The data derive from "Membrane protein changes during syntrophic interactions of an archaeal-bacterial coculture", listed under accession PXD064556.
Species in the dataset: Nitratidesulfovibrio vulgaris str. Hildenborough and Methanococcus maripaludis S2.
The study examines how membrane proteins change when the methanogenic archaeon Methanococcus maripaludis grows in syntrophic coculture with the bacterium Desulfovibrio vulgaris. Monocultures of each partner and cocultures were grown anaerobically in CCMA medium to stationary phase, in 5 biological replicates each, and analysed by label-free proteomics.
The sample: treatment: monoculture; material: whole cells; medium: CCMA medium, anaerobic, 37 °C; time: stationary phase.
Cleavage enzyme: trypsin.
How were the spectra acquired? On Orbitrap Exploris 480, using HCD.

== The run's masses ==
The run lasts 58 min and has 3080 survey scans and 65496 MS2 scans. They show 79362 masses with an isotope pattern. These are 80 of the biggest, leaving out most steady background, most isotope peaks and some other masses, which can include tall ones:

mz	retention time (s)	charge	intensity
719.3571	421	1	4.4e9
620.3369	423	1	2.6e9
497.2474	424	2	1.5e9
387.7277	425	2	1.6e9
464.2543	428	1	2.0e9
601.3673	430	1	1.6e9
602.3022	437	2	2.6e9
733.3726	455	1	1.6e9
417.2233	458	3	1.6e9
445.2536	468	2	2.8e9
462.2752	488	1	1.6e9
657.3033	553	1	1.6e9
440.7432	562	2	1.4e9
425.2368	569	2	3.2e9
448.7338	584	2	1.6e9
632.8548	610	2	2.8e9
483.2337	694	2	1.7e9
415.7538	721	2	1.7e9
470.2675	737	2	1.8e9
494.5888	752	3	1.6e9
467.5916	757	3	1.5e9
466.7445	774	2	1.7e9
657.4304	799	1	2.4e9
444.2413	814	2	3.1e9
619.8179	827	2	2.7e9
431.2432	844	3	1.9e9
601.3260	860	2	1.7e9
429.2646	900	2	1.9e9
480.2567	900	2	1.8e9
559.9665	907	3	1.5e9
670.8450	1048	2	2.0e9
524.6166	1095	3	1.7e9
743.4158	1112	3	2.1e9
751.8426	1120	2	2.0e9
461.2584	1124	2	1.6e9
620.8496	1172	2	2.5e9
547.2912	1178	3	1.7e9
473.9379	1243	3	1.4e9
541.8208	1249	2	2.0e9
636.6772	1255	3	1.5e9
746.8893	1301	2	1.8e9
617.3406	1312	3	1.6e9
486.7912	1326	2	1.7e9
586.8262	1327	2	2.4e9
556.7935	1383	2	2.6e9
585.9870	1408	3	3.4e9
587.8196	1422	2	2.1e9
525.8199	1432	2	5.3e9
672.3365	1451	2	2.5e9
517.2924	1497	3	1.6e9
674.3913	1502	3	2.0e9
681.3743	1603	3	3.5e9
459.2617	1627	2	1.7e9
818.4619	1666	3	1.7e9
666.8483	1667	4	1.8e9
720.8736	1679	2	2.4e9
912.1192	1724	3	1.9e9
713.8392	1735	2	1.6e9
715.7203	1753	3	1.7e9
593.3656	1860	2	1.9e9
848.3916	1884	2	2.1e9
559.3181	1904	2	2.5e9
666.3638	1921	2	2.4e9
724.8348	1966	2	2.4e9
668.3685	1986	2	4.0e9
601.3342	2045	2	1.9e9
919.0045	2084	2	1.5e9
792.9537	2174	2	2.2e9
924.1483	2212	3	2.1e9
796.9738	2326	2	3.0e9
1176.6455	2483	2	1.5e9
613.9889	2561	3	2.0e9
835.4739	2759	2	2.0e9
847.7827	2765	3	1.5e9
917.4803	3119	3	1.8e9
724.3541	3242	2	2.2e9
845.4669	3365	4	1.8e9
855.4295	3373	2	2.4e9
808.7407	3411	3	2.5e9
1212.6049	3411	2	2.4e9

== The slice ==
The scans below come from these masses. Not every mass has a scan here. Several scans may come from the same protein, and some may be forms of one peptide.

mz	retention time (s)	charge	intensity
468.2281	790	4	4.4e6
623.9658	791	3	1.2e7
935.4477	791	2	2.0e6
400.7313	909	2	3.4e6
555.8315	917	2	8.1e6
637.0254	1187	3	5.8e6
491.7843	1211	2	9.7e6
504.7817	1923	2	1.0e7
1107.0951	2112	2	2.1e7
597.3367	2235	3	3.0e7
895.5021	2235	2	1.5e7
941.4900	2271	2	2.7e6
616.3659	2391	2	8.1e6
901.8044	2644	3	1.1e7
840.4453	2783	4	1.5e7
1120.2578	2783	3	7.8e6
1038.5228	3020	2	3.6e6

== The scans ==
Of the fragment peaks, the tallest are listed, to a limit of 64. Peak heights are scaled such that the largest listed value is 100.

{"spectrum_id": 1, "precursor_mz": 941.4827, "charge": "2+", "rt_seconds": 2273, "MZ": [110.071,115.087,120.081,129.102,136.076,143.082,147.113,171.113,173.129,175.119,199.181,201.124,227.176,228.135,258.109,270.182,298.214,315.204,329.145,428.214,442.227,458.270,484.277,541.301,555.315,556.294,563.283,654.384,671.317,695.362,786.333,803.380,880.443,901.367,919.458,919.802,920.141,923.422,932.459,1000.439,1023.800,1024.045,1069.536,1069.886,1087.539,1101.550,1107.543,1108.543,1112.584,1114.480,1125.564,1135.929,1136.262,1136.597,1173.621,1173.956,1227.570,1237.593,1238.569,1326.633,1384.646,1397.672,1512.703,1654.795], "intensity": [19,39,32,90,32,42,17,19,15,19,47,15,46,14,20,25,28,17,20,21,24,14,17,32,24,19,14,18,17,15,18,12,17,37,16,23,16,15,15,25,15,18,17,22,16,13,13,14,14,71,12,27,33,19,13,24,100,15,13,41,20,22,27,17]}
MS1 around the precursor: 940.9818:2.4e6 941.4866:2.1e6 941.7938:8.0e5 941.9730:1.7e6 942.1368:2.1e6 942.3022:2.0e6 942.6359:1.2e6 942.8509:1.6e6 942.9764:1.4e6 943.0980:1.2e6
Best match: IIAADAVLNVDDDAYFR as its M+1 isotope [99%]
Protein: Succinate-CoA ligase (ADP-forming), beta chain (sucC, Q6LY86)
Explained peaks: 1227.57 y10 | 1114.48 y9 | 199.18 a2 | 227.18 b2 | 143.08 int AA | 1326.63 y11 | 115.09 int AA-CO | 901.37 y7 | 136.08 immonium Y | 120.08 immonium F | 298.21 b3 | 1512.70 y13 | 1000.44 y8 | 555.32 b6 | 442.23 int LNVD | 1397.67 y12 | 329.15 int NVD | 258.11 int AAD | 556.29 y4 | 175.12 y1 | 171.11 int AV | 654.38 b7 | 484.28 b5 | 671.32 y5 | 932.46 parent-NH3++ | 228.14 int LN

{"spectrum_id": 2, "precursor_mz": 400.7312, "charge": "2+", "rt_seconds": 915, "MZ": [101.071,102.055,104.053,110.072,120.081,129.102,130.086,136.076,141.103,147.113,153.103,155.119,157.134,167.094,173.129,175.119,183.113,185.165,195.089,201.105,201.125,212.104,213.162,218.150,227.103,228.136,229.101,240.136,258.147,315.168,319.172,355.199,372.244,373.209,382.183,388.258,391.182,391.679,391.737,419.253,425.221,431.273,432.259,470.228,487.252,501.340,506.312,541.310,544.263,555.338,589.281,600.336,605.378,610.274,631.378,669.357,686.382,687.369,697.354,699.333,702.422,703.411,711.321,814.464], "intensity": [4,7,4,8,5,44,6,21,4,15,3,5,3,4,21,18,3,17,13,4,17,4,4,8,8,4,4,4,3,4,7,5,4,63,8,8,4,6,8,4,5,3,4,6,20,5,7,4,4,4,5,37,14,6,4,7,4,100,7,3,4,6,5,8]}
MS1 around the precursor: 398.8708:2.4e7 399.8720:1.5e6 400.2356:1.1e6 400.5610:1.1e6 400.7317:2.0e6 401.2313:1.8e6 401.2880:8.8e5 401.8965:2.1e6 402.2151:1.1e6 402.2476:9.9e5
Best match: LSLNPEK [75%]; alternatively LSINPEK [25%]
The I/L forms fit the peaks equally well.
Protein: Succinate-CoA ligase (ADP-forming), beta chain (sucC, Q6LY86)
Explained peaks, assuming the first: 687.37 y6 | 373.21 y3 | 129.10 y1-H2O | 600.34 y5 | 173.13 a2 | 487.25 y4 | 201.13 b2 | 147.11 y1 | 227.10 int PE | 669.36 y6-H2O | 102.06 immonium E | 130.09 y1-NH3 | 470.23 y4-NH3 | 355.20 y3-H2O | 228.14 int LN | 212.10 int NP | 315.17 int SLN | 258.15 y2-H2O | 183.11 b2-H2O

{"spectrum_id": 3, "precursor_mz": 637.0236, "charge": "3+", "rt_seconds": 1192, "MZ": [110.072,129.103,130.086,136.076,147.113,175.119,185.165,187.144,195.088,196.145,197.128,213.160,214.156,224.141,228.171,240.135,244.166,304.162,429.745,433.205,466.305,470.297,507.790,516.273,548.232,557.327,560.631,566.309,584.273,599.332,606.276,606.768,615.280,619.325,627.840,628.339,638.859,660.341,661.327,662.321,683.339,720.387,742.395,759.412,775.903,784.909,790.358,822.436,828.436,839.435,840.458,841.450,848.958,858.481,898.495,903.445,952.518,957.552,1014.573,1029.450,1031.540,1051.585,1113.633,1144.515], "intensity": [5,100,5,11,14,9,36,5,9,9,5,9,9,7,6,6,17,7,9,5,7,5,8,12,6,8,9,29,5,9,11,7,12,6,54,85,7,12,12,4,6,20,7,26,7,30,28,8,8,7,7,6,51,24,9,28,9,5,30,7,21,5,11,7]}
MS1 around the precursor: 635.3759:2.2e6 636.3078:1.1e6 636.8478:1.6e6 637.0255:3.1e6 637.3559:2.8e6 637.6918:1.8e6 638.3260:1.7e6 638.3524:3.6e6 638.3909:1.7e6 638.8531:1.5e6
Best match: IVKEYYVGVVVNRNEK [99%]
Protein: Succinate-CoA ligase (ADP-forming), beta chain (sucC, Q6LY86)
Explained peaks: 129.10 y1-H2O | 848.96 y14++ | 185.17 a2 | 784.91 y13++ | 1014.57 y9 | 566.31 y14+++ | 759.41 y6 | 858.48 y7 | 720.39 y12++ | 147.11 y1 | 660.34 y5 | 136.08 immonium Y | 1113.63 y10 | 213.16 b2 | 599.33 y15+++ | 429.75 y7++ | 898.50 y15++ | 952.52 b8 | 507.79 y9++ | 557.33 y10++ | 638.86 y11++ | 775.90 y13-H2O++ | 841.45 y7-NH3 | 957.55 y8 | 584.27 int KEYY | 130.09 y1-NH3 | 1051.59 b9 | 470.30 b4

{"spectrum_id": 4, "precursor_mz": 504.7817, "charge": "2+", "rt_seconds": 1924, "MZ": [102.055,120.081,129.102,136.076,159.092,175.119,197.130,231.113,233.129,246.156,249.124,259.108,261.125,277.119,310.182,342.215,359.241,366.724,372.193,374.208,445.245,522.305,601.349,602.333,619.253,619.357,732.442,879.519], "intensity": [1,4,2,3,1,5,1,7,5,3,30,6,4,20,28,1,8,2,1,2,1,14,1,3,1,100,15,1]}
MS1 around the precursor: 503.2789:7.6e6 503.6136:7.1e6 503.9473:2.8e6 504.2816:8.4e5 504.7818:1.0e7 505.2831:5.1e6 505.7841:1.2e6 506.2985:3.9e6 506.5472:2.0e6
Best match: EFLPYLAR [99%]
Protein: Succinate-CoA ligase (ADP-forming), beta chain (sucC, Q6LY86)
Explained peaks: 619.36 y5 | 249.12 a2 | 310.18 y5++ | 277.12 b2 | 732.44 y6 | 522.31 y4 | 359.24 y3 | 259.11 b2-H2O | 233.13 int PY-CO | 175.12 y1 | 261.13 int PY | 120.08 immonium F | 246.16 y2 | 602.33 y5-NH3 | 136.08 immonium Y | 374.21 int LPY | 366.72 y6++ | 342.22 y3-NH3 | 372.19 b3-H2O | 445.25 int PYLA | 102.06 a1

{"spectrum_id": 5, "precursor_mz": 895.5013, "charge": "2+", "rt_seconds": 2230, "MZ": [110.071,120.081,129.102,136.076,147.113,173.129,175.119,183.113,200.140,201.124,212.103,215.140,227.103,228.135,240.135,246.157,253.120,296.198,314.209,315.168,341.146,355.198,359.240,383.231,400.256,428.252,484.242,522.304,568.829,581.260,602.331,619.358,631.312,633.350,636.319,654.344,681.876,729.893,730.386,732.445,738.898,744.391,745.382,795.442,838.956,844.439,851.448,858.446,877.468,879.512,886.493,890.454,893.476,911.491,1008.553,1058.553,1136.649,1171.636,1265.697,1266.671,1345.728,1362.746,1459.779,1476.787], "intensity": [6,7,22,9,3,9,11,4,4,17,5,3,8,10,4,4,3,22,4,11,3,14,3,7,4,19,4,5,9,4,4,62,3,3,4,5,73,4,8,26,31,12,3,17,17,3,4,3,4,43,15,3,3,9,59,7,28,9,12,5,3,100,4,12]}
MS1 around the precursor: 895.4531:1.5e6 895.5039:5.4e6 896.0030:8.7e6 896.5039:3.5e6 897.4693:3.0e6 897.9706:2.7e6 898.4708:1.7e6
Relative to scan 4, this peptide measures about 781.44 Da heavier. The peaks in common include scan 4's y1, y2, y3, y4, y5 and y6. Moved by the same mass: that scan's b2 to 1058.55 (b9 here).
Best match: LSLNPEKEFLPYLAR [99%]
Protein: Succinate-CoA ligase (ADP-forming), beta chain (sucC, Q6LY86)
Explained peaks: 1362.75 y11 | 681.88 y11++ | 619.36 y5 | 1008.55 y8 | 879.51 y7 | 738.90 y12++ | 1136.65 y9 | 732.45 y6 | 296.20 b3-H2O | 428.25 b4 | 201.12 b2 | 838.96 y14++ | 795.44 y13++ | 886.49 parent-H2O++ | 355.20 int PEK | 1476.79 y12 | 1265.70 y10 | 744.39 int PEKEFL | 175.12 y1 | 315.17 int SLN | 228.14 int LN | 568.83 y9++ | 1171.64 b10 | 136.08 immonium Y | 173.13 a2 | 911.49 b8 | 730.39 y12-NH3++ | 227.10 int PE | 1058.55 b9 | 120.08 immonium F | 212.10 int NP | 654.34 b6 | 522.30 y4 | 484.24 int PEKE | 246.16 y2 | 400.26 a4 | 200.14 int LN-CO | 183.11 b2-H2O | 314.21 b3 | 602.33 y5-NH3 | 729.89 y12-H2O++ | 893.48 b8-H2O | 1345.73 y11-NH3 | 633.35 y10++ | 359.24 y3 | 341.15 int NPE | 631.31 int PEKEF

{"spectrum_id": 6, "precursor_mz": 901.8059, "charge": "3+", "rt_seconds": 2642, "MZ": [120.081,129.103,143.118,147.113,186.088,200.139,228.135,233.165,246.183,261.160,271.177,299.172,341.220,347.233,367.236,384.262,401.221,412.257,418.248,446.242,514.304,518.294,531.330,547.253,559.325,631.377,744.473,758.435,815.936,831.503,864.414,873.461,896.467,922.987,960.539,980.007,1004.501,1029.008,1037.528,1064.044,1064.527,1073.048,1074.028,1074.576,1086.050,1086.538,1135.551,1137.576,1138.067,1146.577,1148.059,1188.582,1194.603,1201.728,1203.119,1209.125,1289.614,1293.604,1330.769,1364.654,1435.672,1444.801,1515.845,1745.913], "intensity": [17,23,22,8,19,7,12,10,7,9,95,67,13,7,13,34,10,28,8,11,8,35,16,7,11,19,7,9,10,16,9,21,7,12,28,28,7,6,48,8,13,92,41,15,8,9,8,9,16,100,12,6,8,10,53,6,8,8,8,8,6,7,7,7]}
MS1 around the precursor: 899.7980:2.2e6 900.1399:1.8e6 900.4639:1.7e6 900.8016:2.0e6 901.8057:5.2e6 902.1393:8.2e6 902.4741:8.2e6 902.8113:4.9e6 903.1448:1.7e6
Best match: AGGILFADNVDDANEKIESLIGNTVK [99%]
Protein: Succinate-CoA ligase (ADP-forming), beta chain (sucC, Q6LY86)
Explained peaks: 1146.58 y21++ | 271.18 a4 | 1073.05 y20++ | 299.17 b4 | 1203.12 y22++ | 1037.53 y19++ | 518.29 y5 | 384.26 a5 | 412.26 b5 | 960.54 y9 | 980.01 y18++ | 129.10 y1-H2O | 873.46 y16++ | 631.38 y6 | 186.09 b3 | 120.08 immonium F | 531.33 a6 | 831.50 y8 | 1138.07 y21-NH3++ | 1064.53 y20-NH3++ | 341.22 int GGIL | 922.99 y17++ | 228.14 int GGI | 559.33 b6 | 233.17 int LF-CO | 1201.73 y11 | 815.94 y15++ | 1137.58 y21-H2O++ | 758.44 y14++ | 261.16 int LF | 1194.60 y22-NH3++ | 147.11 y1 | 1330.77 y12 | 1064.04 y20-H2O++ | 1515.85 y14 | 1444.80 y13 | 1745.91 y16 | 744.47 y7 | 347.23 y3 | 246.18 y2 | 1029.01 y19-NH3++

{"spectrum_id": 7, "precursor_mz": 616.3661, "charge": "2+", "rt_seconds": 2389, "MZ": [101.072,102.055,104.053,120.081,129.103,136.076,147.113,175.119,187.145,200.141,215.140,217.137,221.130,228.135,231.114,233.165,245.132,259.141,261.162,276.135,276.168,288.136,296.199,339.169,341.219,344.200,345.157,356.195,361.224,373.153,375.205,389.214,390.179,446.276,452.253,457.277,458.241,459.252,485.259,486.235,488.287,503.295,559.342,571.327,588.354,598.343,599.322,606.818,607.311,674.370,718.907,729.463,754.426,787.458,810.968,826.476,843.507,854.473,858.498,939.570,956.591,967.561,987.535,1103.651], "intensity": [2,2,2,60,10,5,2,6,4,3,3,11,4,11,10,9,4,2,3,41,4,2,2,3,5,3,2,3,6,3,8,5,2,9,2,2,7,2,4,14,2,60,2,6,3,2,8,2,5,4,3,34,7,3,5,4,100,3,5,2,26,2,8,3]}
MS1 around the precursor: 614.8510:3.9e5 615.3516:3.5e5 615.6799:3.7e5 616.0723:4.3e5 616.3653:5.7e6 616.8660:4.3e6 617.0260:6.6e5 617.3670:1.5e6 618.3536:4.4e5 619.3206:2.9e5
Best match: GAFINILGGITR [99%]
Protein: Succinate-CoA ligase (ADP-forming), beta chain (sucC, Q6LY86)
Explained peaks: 843.51 y8 | 120.08 immonium F | 503.30 y5 | 276.14 b3 | 729.46 y7 | 956.59 y9 | 486.24 b5-NH3 | 228.14 int IN | 233.17 int FI-CO | 446.28 y4 | 599.32 b6-NH3 | 375.21 int FIN | 175.12 y1 | 341.22 int INI | 826.48 y8-NH3 | 276.17 y2 | 187.15 int IT-CO | 261.16 int FI | 200.14 int IN-CO | 215.14 int IT | 1103.65 y10 | 488.29 int FINI | 939.57 y9-NH3 | 101.07 a2 | 259.14 y2-NH3

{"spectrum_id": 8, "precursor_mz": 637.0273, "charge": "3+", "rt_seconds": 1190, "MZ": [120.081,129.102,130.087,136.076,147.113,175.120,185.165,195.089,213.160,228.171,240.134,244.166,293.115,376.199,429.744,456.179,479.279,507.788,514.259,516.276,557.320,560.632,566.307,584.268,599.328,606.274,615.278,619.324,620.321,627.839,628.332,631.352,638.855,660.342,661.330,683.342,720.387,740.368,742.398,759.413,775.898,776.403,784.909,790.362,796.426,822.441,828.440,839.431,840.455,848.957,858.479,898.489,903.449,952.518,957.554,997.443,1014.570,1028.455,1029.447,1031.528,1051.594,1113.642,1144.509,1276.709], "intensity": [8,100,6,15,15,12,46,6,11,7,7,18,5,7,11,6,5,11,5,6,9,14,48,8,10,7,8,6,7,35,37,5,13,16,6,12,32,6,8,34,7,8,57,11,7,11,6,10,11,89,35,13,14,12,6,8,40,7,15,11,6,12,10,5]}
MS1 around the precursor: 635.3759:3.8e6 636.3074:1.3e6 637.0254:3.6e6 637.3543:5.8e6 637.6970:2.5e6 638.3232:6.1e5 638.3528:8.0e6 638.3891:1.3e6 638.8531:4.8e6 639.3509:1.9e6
The same precursor as scan 3 and at about the same time. The peaks in common include that scan's y10++, y11++, y12++, y13++, y14++, y14+++, y15++ and y15+++.
Best match: IVKEYYVGVVVNRNEK [99%]
Protein: Succinate-CoA ligase (ADP-forming), beta chain (sucC, Q6LY86)
Explained peaks: 129.10 y1-H2O | 848.96 y14++ | 784.91 y13++ | 566.31 y14+++ | 185.17 a2 | 1014.57 y9 | 858.48 y7 | 759.41 y6 | 720.39 y12++ | 660.34 y5 | 147.11 y1 | 136.08 immonium Y | 638.86 y11++ | 898.49 y15++ | 952.52 b8 | 1113.64 y10 | 429.74 y7++ | 507.79 y9++ | 213.16 b2 | 599.33 y15+++ | 557.32 y10++ | 776.40 y13-NH3++ | 775.90 y13-H2O++ | 796.43 b6 | 228.17 int VK | 1051.59 b9 | 957.55 y8 | 130.09 y1-NH3 | 456.18 int EYY | 1276.71 y11 | 631.35 parent-NH3+++ | 293.12 int EY | 479.28 y8++

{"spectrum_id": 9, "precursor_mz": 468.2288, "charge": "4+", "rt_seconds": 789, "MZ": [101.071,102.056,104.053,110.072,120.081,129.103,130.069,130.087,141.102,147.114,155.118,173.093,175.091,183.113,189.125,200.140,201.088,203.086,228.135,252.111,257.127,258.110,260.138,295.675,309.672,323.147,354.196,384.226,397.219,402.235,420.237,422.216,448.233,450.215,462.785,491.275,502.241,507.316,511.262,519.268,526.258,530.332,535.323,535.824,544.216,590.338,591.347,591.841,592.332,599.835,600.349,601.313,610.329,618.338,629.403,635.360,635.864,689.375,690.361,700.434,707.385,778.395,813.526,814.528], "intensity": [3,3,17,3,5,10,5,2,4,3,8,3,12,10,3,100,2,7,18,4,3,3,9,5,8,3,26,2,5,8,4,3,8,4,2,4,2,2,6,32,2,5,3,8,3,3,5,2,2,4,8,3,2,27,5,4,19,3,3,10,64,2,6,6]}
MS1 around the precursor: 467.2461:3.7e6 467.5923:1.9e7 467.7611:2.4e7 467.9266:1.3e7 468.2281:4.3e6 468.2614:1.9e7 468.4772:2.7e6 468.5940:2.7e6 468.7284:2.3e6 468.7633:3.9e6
Best match: HNYEKFEEFNKQEK [90%]
Protein: Succinate-CoA ligase (ADP-forming), beta chain (sucC, Q6LY86)
Explained peaks: 129.10 y1-H2O | 397.22 y6++ | 120.08 immonium F | 130.07 y2-NH3++ | 252.11 b2 | 110.07 immonium H | 544.22 b4 | 101.07 immonium Q | 147.11 y1 | 102.06 immonium E | 130.09 y1-NH3 | 526.26 y8++
Looks chimeric with: MAEGAQLAVKPSAK, charge 3, m/z 467.59; its peaks: 203.09 b2 | 402.24 y4 | 530.33 y5 | 629.40 y6 | 700.43 y7 | 813.53 y8

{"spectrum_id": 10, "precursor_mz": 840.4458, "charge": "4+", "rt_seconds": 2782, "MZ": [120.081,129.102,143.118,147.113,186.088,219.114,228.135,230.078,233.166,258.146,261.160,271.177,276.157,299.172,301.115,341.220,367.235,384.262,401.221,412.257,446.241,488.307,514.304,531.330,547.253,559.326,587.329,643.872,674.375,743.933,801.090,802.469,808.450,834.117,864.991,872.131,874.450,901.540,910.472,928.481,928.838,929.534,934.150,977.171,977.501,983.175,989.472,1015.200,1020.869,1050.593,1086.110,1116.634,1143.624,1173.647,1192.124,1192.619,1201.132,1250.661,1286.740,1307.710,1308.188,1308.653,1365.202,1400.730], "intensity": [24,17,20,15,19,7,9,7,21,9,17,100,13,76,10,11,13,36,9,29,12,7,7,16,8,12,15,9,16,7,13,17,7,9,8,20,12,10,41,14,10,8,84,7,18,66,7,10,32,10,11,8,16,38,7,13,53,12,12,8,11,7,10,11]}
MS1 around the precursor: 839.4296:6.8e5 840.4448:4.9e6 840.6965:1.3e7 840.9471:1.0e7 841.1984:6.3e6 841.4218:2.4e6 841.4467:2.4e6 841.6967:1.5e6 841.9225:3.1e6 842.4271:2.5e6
Compared with scan 6, the neutral mass is about 655.36 Da heavier. Recurring here: scan 6's b3, b4, b5, b6 and y1. Moved by the same mass, divided by the ion's charge: that scan's y2 to 901.54 (y8 here), y5 to 1173.65 (y11 here), y6 to 1286.74 (y12 here), y14++ to 1086.11 (y20++ here), y15++ to 1143.62 (y21++ here).
Best match: AGGILFADNVDDANEKIESLIGNTVKGELVEK [99%]
Protein: Succinate-CoA ligase (ADP-forming), beta chain (sucC, Q6LY86)
Explained peaks: 271.18 a4 | 934.15 y26+++ | 299.17 b4 | 983.18 y27+++ | 1201.13 y22++ | 910.47 y25+++ | 1173.65 y11 | 384.26 a5 | 1020.87 y28+++ | 412.26 b5 | 120.08 immonium F | 233.17 int LF-CO | 872.13 y24+++ | 186.09 b3 | 802.47 y7 | 129.10 y1-H2O | 261.16 int LF | 674.38 y6 | 531.33 a6 | 1143.62 y21++ | 587.33 y11++ | 147.11 y1 | 1192.62 y22-NH3++ | 276.16 y2 | 801.09 y22+++ | 559.33 b6 | 1250.66 y23++ | 1286.74 y12 | 1086.11 y20++ | 341.22 int GGIL | 1400.73 y26++ | 1050.59 y19++ | 301.12 int ADN | 1365.20 y25++ | 901.54 y8 | 643.87 y12++ | 228.14 int GGI | 834.12 y23+++ | 258.15 y2-H2O | 1116.63 y10 | 864.99 y16++ | 1192.12 y22-H2O++ | 743.93 y14++ | 488.31 y4 | 808.45 y15++ | 219.11 int FA | 230.08 int DN

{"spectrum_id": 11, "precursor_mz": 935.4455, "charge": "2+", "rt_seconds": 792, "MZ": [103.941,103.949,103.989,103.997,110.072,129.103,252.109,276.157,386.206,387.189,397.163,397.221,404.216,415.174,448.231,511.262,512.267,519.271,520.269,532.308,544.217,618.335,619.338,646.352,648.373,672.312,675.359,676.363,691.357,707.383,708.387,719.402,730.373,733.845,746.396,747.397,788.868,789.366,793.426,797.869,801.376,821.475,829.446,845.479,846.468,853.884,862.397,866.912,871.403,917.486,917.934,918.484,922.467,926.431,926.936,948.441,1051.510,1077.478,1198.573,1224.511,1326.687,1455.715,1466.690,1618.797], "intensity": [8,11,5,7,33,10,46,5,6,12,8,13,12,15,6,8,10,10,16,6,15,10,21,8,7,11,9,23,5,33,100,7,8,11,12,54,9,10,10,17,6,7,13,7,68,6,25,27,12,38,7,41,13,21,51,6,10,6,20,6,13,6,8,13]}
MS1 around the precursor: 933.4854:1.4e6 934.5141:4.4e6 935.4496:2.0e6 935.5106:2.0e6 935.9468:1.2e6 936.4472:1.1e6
Best match: HNYEKFEEFNKQEK [99%]
Protein: Succinate-CoA ligase (ADP-forming), beta chain (sucC, Q6LY86)
Explained peaks: 926.94 parent-NH3++ | 252.11 b2 | 110.07 immonium H | 866.91 y13++ | 862.40 b13++ | 926.43 parent-H2O++ | 1198.57 y9 | 797.87 b12++ | 415.17 b3 | 544.22 b4 | 1326.69 y10 | 1618.80 y12 | 922.47 y7 | 404.22 y3 | 387.19 y3-NH3 | 672.31 b5 | 733.85 b11++ | 1051.51 y8 | 129.10 y1-H2O | 789.37 b12-NH3++ | 793.43 y6 | 788.87 b12-H2O++ | 1466.69 b11 | 646.35 y5 | 397.16 b3-H2O | 532.31 y4 | 801.38 b6-H2O | 853.88 b13-NH3++ | 386.21 y3-H2O | 1224.51 b9 | 1077.48 b8 | 1455.72 y11 | 276.16 y2

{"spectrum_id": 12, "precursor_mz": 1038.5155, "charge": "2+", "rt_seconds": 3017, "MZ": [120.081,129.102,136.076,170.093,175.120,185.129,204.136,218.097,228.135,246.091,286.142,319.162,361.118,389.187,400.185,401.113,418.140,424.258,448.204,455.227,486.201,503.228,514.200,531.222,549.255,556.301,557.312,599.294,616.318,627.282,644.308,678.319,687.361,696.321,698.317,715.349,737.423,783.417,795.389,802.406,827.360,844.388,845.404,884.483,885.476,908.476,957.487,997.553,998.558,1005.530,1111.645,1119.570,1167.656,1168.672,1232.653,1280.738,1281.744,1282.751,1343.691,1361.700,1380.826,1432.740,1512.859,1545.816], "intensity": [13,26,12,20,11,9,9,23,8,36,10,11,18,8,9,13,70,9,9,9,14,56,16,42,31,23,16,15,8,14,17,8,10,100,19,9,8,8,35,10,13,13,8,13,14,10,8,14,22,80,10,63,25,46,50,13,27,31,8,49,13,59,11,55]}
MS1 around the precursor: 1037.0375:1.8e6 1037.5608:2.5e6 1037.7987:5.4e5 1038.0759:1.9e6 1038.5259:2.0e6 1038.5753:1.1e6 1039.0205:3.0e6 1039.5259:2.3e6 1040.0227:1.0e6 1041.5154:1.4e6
Best match: NMDGILAEINPLVFTEDGK [90%]
Protein: Succinate-CoA ligase (ADP-forming), beta chain (sucC, Q6LY86)
Explained peaks: 696.32 y6 | 1005.53 y9 | 418.14 b4 | 1119.57 y10 | 1432.74 y13 | 503.23 a5 | 1545.82 y14 | 1232.65 y11 | 1361.70 y12 | 531.22 b5 | 246.09 b2 | 795.39 y7 | 549.26 y5 | 129.10 y1-H2O | 218.10 a2 | 698.32 b7-NH3 | 361.12 b3 | 644.31 b6 | 514.20 b5-NH3 | 627.28 b6-NH3 | 401.11 b4-NH3 | 120.08 immonium F | 827.36 b8-NH3 | 844.39 b8 | 319.16 y3 | 286.14 int DGI | 908.48 y8 | 204.14 y2 | 185.13 int LA | 424.26 int NPLV | 715.35 b7 | 448.20 y4 | 1343.69 y12-H2O | 616.32 a6 | 228.14 int IN

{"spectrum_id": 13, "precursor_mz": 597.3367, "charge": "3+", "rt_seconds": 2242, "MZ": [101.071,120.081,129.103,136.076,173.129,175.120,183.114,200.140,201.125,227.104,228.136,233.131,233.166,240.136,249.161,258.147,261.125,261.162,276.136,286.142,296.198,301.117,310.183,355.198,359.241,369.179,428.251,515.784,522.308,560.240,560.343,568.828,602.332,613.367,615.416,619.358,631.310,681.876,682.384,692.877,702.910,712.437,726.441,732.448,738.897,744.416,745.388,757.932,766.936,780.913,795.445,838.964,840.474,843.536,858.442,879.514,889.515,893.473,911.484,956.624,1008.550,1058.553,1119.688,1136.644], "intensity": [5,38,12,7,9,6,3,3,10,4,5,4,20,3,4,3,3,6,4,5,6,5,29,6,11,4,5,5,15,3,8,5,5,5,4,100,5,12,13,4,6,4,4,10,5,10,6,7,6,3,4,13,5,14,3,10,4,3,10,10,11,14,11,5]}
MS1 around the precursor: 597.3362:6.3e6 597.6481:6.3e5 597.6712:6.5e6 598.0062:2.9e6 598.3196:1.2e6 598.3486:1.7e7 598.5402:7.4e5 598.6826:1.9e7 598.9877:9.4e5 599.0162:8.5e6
Same neutral mass as scan 5, in a different charge state and at about the same time. Recurring here: that scan's y7, y8, y9, y9++, y11++, y12++, y13++ and y14++.
Best match: LSLNPEKEFLPYLAR [99%]
Protein: Succinate-CoA ligase (ADP-forming), beta chain (sucC, Q6LY86)
Explained peaks: 619.36 y5 | 120.08 immonium F | 310.18 y5++ | 233.17 int FL-CO | 522.31 y4 | 1058.55 b9 | 682.38 y11++ isotope | 838.96 y14++ | 681.88 y11++ | 359.24 y3 | 1008.55 y8 | 732.45 y6 | 879.51 y7 | 911.48 b8 | 201.13 b2 | 173.13 a2 | 136.08 immonium Y | 261.16 int FL | 296.20 b3-H2O | 175.12 y1 | 355.20 int PEK | 1136.64 y9 | 228.14 int LN | 568.83 y9++ | 428.25 b4 | 631.31 int PEKEF | 738.90 y12++ | 602.33 y5-NH3 | 795.45 y13++ | 233.13 int PY-CO | 227.10 int PE | 261.13 int PY | 240.14 int EK-H2O | 200.14 int LN-CO | 893.47 b8-H2O | 183.11 b2-H2O | 258.15 int EK

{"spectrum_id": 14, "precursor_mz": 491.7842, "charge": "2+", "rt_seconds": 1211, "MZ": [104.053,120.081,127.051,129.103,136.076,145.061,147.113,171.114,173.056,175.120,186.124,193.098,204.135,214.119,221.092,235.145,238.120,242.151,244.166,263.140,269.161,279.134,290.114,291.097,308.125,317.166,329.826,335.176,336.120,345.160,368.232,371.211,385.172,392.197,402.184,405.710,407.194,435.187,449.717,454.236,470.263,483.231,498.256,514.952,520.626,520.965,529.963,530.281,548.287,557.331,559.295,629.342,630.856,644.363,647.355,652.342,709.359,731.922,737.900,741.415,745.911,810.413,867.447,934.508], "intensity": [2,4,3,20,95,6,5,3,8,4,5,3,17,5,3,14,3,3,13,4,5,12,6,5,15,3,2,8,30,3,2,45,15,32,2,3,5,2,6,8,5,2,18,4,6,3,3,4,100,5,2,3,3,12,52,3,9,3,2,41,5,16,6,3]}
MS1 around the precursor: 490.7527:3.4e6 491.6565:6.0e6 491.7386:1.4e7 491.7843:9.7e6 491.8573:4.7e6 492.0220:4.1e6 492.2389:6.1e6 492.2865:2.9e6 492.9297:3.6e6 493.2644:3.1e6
Best match: AGIPSAEIPK [99%]
Protein: Succinate-CoA ligase (ADP-forming), beta chain (sucC, Q6LY86)
Explained peaks: 371.21 y7++ | 741.42 y7 | 129.10 y1-H2O | 244.17 y2 | 644.36 y6 | 147.11 y1 | 557.33 y5 | 242.15 b3
Looks chimeric with: LGMKELYVKNEGANPTGSFKDR, charge 5, m/z 491.66; its peaks: 171.11 b2 | 175.12 y1 | 559.30 b5 | 652.34 y5 | 709.36 y6 | 810.41 y7 | 934.51 b8

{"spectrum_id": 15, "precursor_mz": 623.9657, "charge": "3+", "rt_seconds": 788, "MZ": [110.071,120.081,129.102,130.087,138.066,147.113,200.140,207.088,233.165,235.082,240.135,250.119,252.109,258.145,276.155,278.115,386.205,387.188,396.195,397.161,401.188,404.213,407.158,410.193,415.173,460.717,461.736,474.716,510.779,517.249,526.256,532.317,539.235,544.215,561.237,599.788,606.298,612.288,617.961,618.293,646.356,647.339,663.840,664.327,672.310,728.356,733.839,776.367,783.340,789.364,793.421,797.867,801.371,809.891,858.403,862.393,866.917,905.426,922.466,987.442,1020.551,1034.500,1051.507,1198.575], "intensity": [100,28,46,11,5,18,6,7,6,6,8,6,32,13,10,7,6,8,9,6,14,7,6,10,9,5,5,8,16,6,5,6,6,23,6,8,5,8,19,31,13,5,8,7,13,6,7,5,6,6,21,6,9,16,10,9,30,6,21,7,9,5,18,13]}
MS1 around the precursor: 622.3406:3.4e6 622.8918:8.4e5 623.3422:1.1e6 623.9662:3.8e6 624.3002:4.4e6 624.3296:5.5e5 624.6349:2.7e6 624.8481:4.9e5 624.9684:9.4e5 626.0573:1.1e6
The same neutral mass as scan 11, in a different charge state and at about the same time. Shared peaks include scan 11's y2, y3, y5, y6, y7, y8, y9 and y13++.
Best match: HNYEKFEEFNKQEK [99%]
Protein: Succinate-CoA ligase (ADP-forming), beta chain (sucC, Q6LY86)
Explained peaks: 110.07 immonium H | 129.10 y1-H2O | 252.11 b2 | 618.29 parent-NH3+++ | 866.92 y13++ | 120.08 immonium F | 544.22 b4 | 793.42 y6 | 922.47 y7 | 617.96 parent-H2O+++ | 1051.51 y8 | 147.11 y1 | 809.89 y12++ | 401.19 b6-H2O++ | 1198.58 y9 | 646.36 y5 | 672.31 b5 | 258.15 y2-H2O | 130.09 y1-NH3 | 858.40 y13-NH3++ | 410.19 b6++ | 276.16 y2 | 415.17 b3 | 862.39 b13++ | 801.37 b6-H2O | 474.72 b7++ | 663.84 y10++ | 599.79 y9++ | 387.19 y3-NH3 | 404.21 y3 | 733.84 b11++ | 278.12 int NY | 397.16 b3-H2O | 539.24 b8++ | 728.36 y11++ | 386.21 y3-H2O | 235.08 b2-NH3 | 797.87 b12++ | 517.25 y8-H2O++ | 407.16 int NYE | 250.12 int NY-CO | 461.74 y7++ | 526.26 y8++

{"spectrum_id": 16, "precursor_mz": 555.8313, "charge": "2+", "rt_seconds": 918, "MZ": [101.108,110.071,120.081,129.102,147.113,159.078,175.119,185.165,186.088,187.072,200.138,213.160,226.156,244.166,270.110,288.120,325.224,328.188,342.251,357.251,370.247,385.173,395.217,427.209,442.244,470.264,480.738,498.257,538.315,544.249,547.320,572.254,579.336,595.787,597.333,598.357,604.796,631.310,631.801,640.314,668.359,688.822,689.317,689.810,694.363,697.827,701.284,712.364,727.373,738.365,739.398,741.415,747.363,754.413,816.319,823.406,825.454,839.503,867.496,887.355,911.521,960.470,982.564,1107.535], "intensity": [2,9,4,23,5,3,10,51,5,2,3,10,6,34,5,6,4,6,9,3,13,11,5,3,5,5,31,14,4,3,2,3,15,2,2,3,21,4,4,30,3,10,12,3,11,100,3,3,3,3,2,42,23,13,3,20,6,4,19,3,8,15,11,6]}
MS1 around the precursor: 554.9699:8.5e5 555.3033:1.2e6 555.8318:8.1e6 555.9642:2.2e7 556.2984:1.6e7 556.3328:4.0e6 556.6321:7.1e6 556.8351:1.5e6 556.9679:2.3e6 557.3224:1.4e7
Compared with scan 14, this peptide measures about 128.09 Da heavier. Recurring here: scan 14's y1, y2 and y7. Moved by the same mass: scan 14's b3 to 370.25 (b4 here).
Best match: KAGIPSAEIPK [99%]
Protein: Succinate-CoA ligase (ADP-forming), beta chain (sucC, Q6LY86)
Explained peaks: 741.42 y7 | 244.17 y2 | 129.10 y1-H2O | 867.50 b9 | 498.26 int PSAEI | 754.41 b8 | 370.25 b4 | 385.17 int PSAE | 982.56 y10 | 342.25 a4 | 911.52 y9 | 226.16 y2-H2O | 288.12 int SAE | 147.11 y1 | 270.11 int SAE-H2O | 839.50 a9 | 357.25 y3 | 200.14 b2 | 101.11 a1 | 547.32 parent-NH3++

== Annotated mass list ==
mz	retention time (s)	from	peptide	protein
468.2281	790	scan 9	HNYEKFEEFNKQEK	sucC
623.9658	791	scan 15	HNYEKFEEFNKQEK	sucC
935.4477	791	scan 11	HNYEKFEEFNKQEK	sucC
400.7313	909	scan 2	LSLNPEK (I or L uncertain)	sucC
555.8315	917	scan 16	KAGIPSAEIPK	sucC
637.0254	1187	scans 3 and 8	IVKEYYVGVVVNRNEK	sucC
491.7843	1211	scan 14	AGIPSAEIPK	sucC
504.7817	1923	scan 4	EFLPYLAR	sucC
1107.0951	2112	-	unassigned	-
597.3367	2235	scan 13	LSLNPEKEFLPYLAR	sucC
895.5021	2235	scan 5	LSLNPEKEFLPYLAR	sucC
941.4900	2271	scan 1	IIAADAVLNVDDDAYFR as its M+1 isotope	sucC
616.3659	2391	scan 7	GAFINILGGITR	sucC
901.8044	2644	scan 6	AGGILFADNVDDANEKIESLIGNTVK	sucC
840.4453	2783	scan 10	AGGILFADNVDDANEKIESLIGNTVKGELVEK	sucC
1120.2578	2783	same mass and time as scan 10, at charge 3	AGGILFADNVDDANEKIESLIGNTVKGELVEK	sucC
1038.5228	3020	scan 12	NMDGILAEINPLVFTEDGK	sucC

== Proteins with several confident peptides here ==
- Scans 1, 2, 3, 4, 5, 6, 7, 8, 9, 10, 11, 12, 13, 14, 15 and 16: 12 peptides of Succinate-CoA ligase (ADP-forming), beta chain (sucC, Q6LY86). These scans cover residues 50-81, 90-105, 133-147, 152-162, 176-225 and 291-302 of its 362 residues.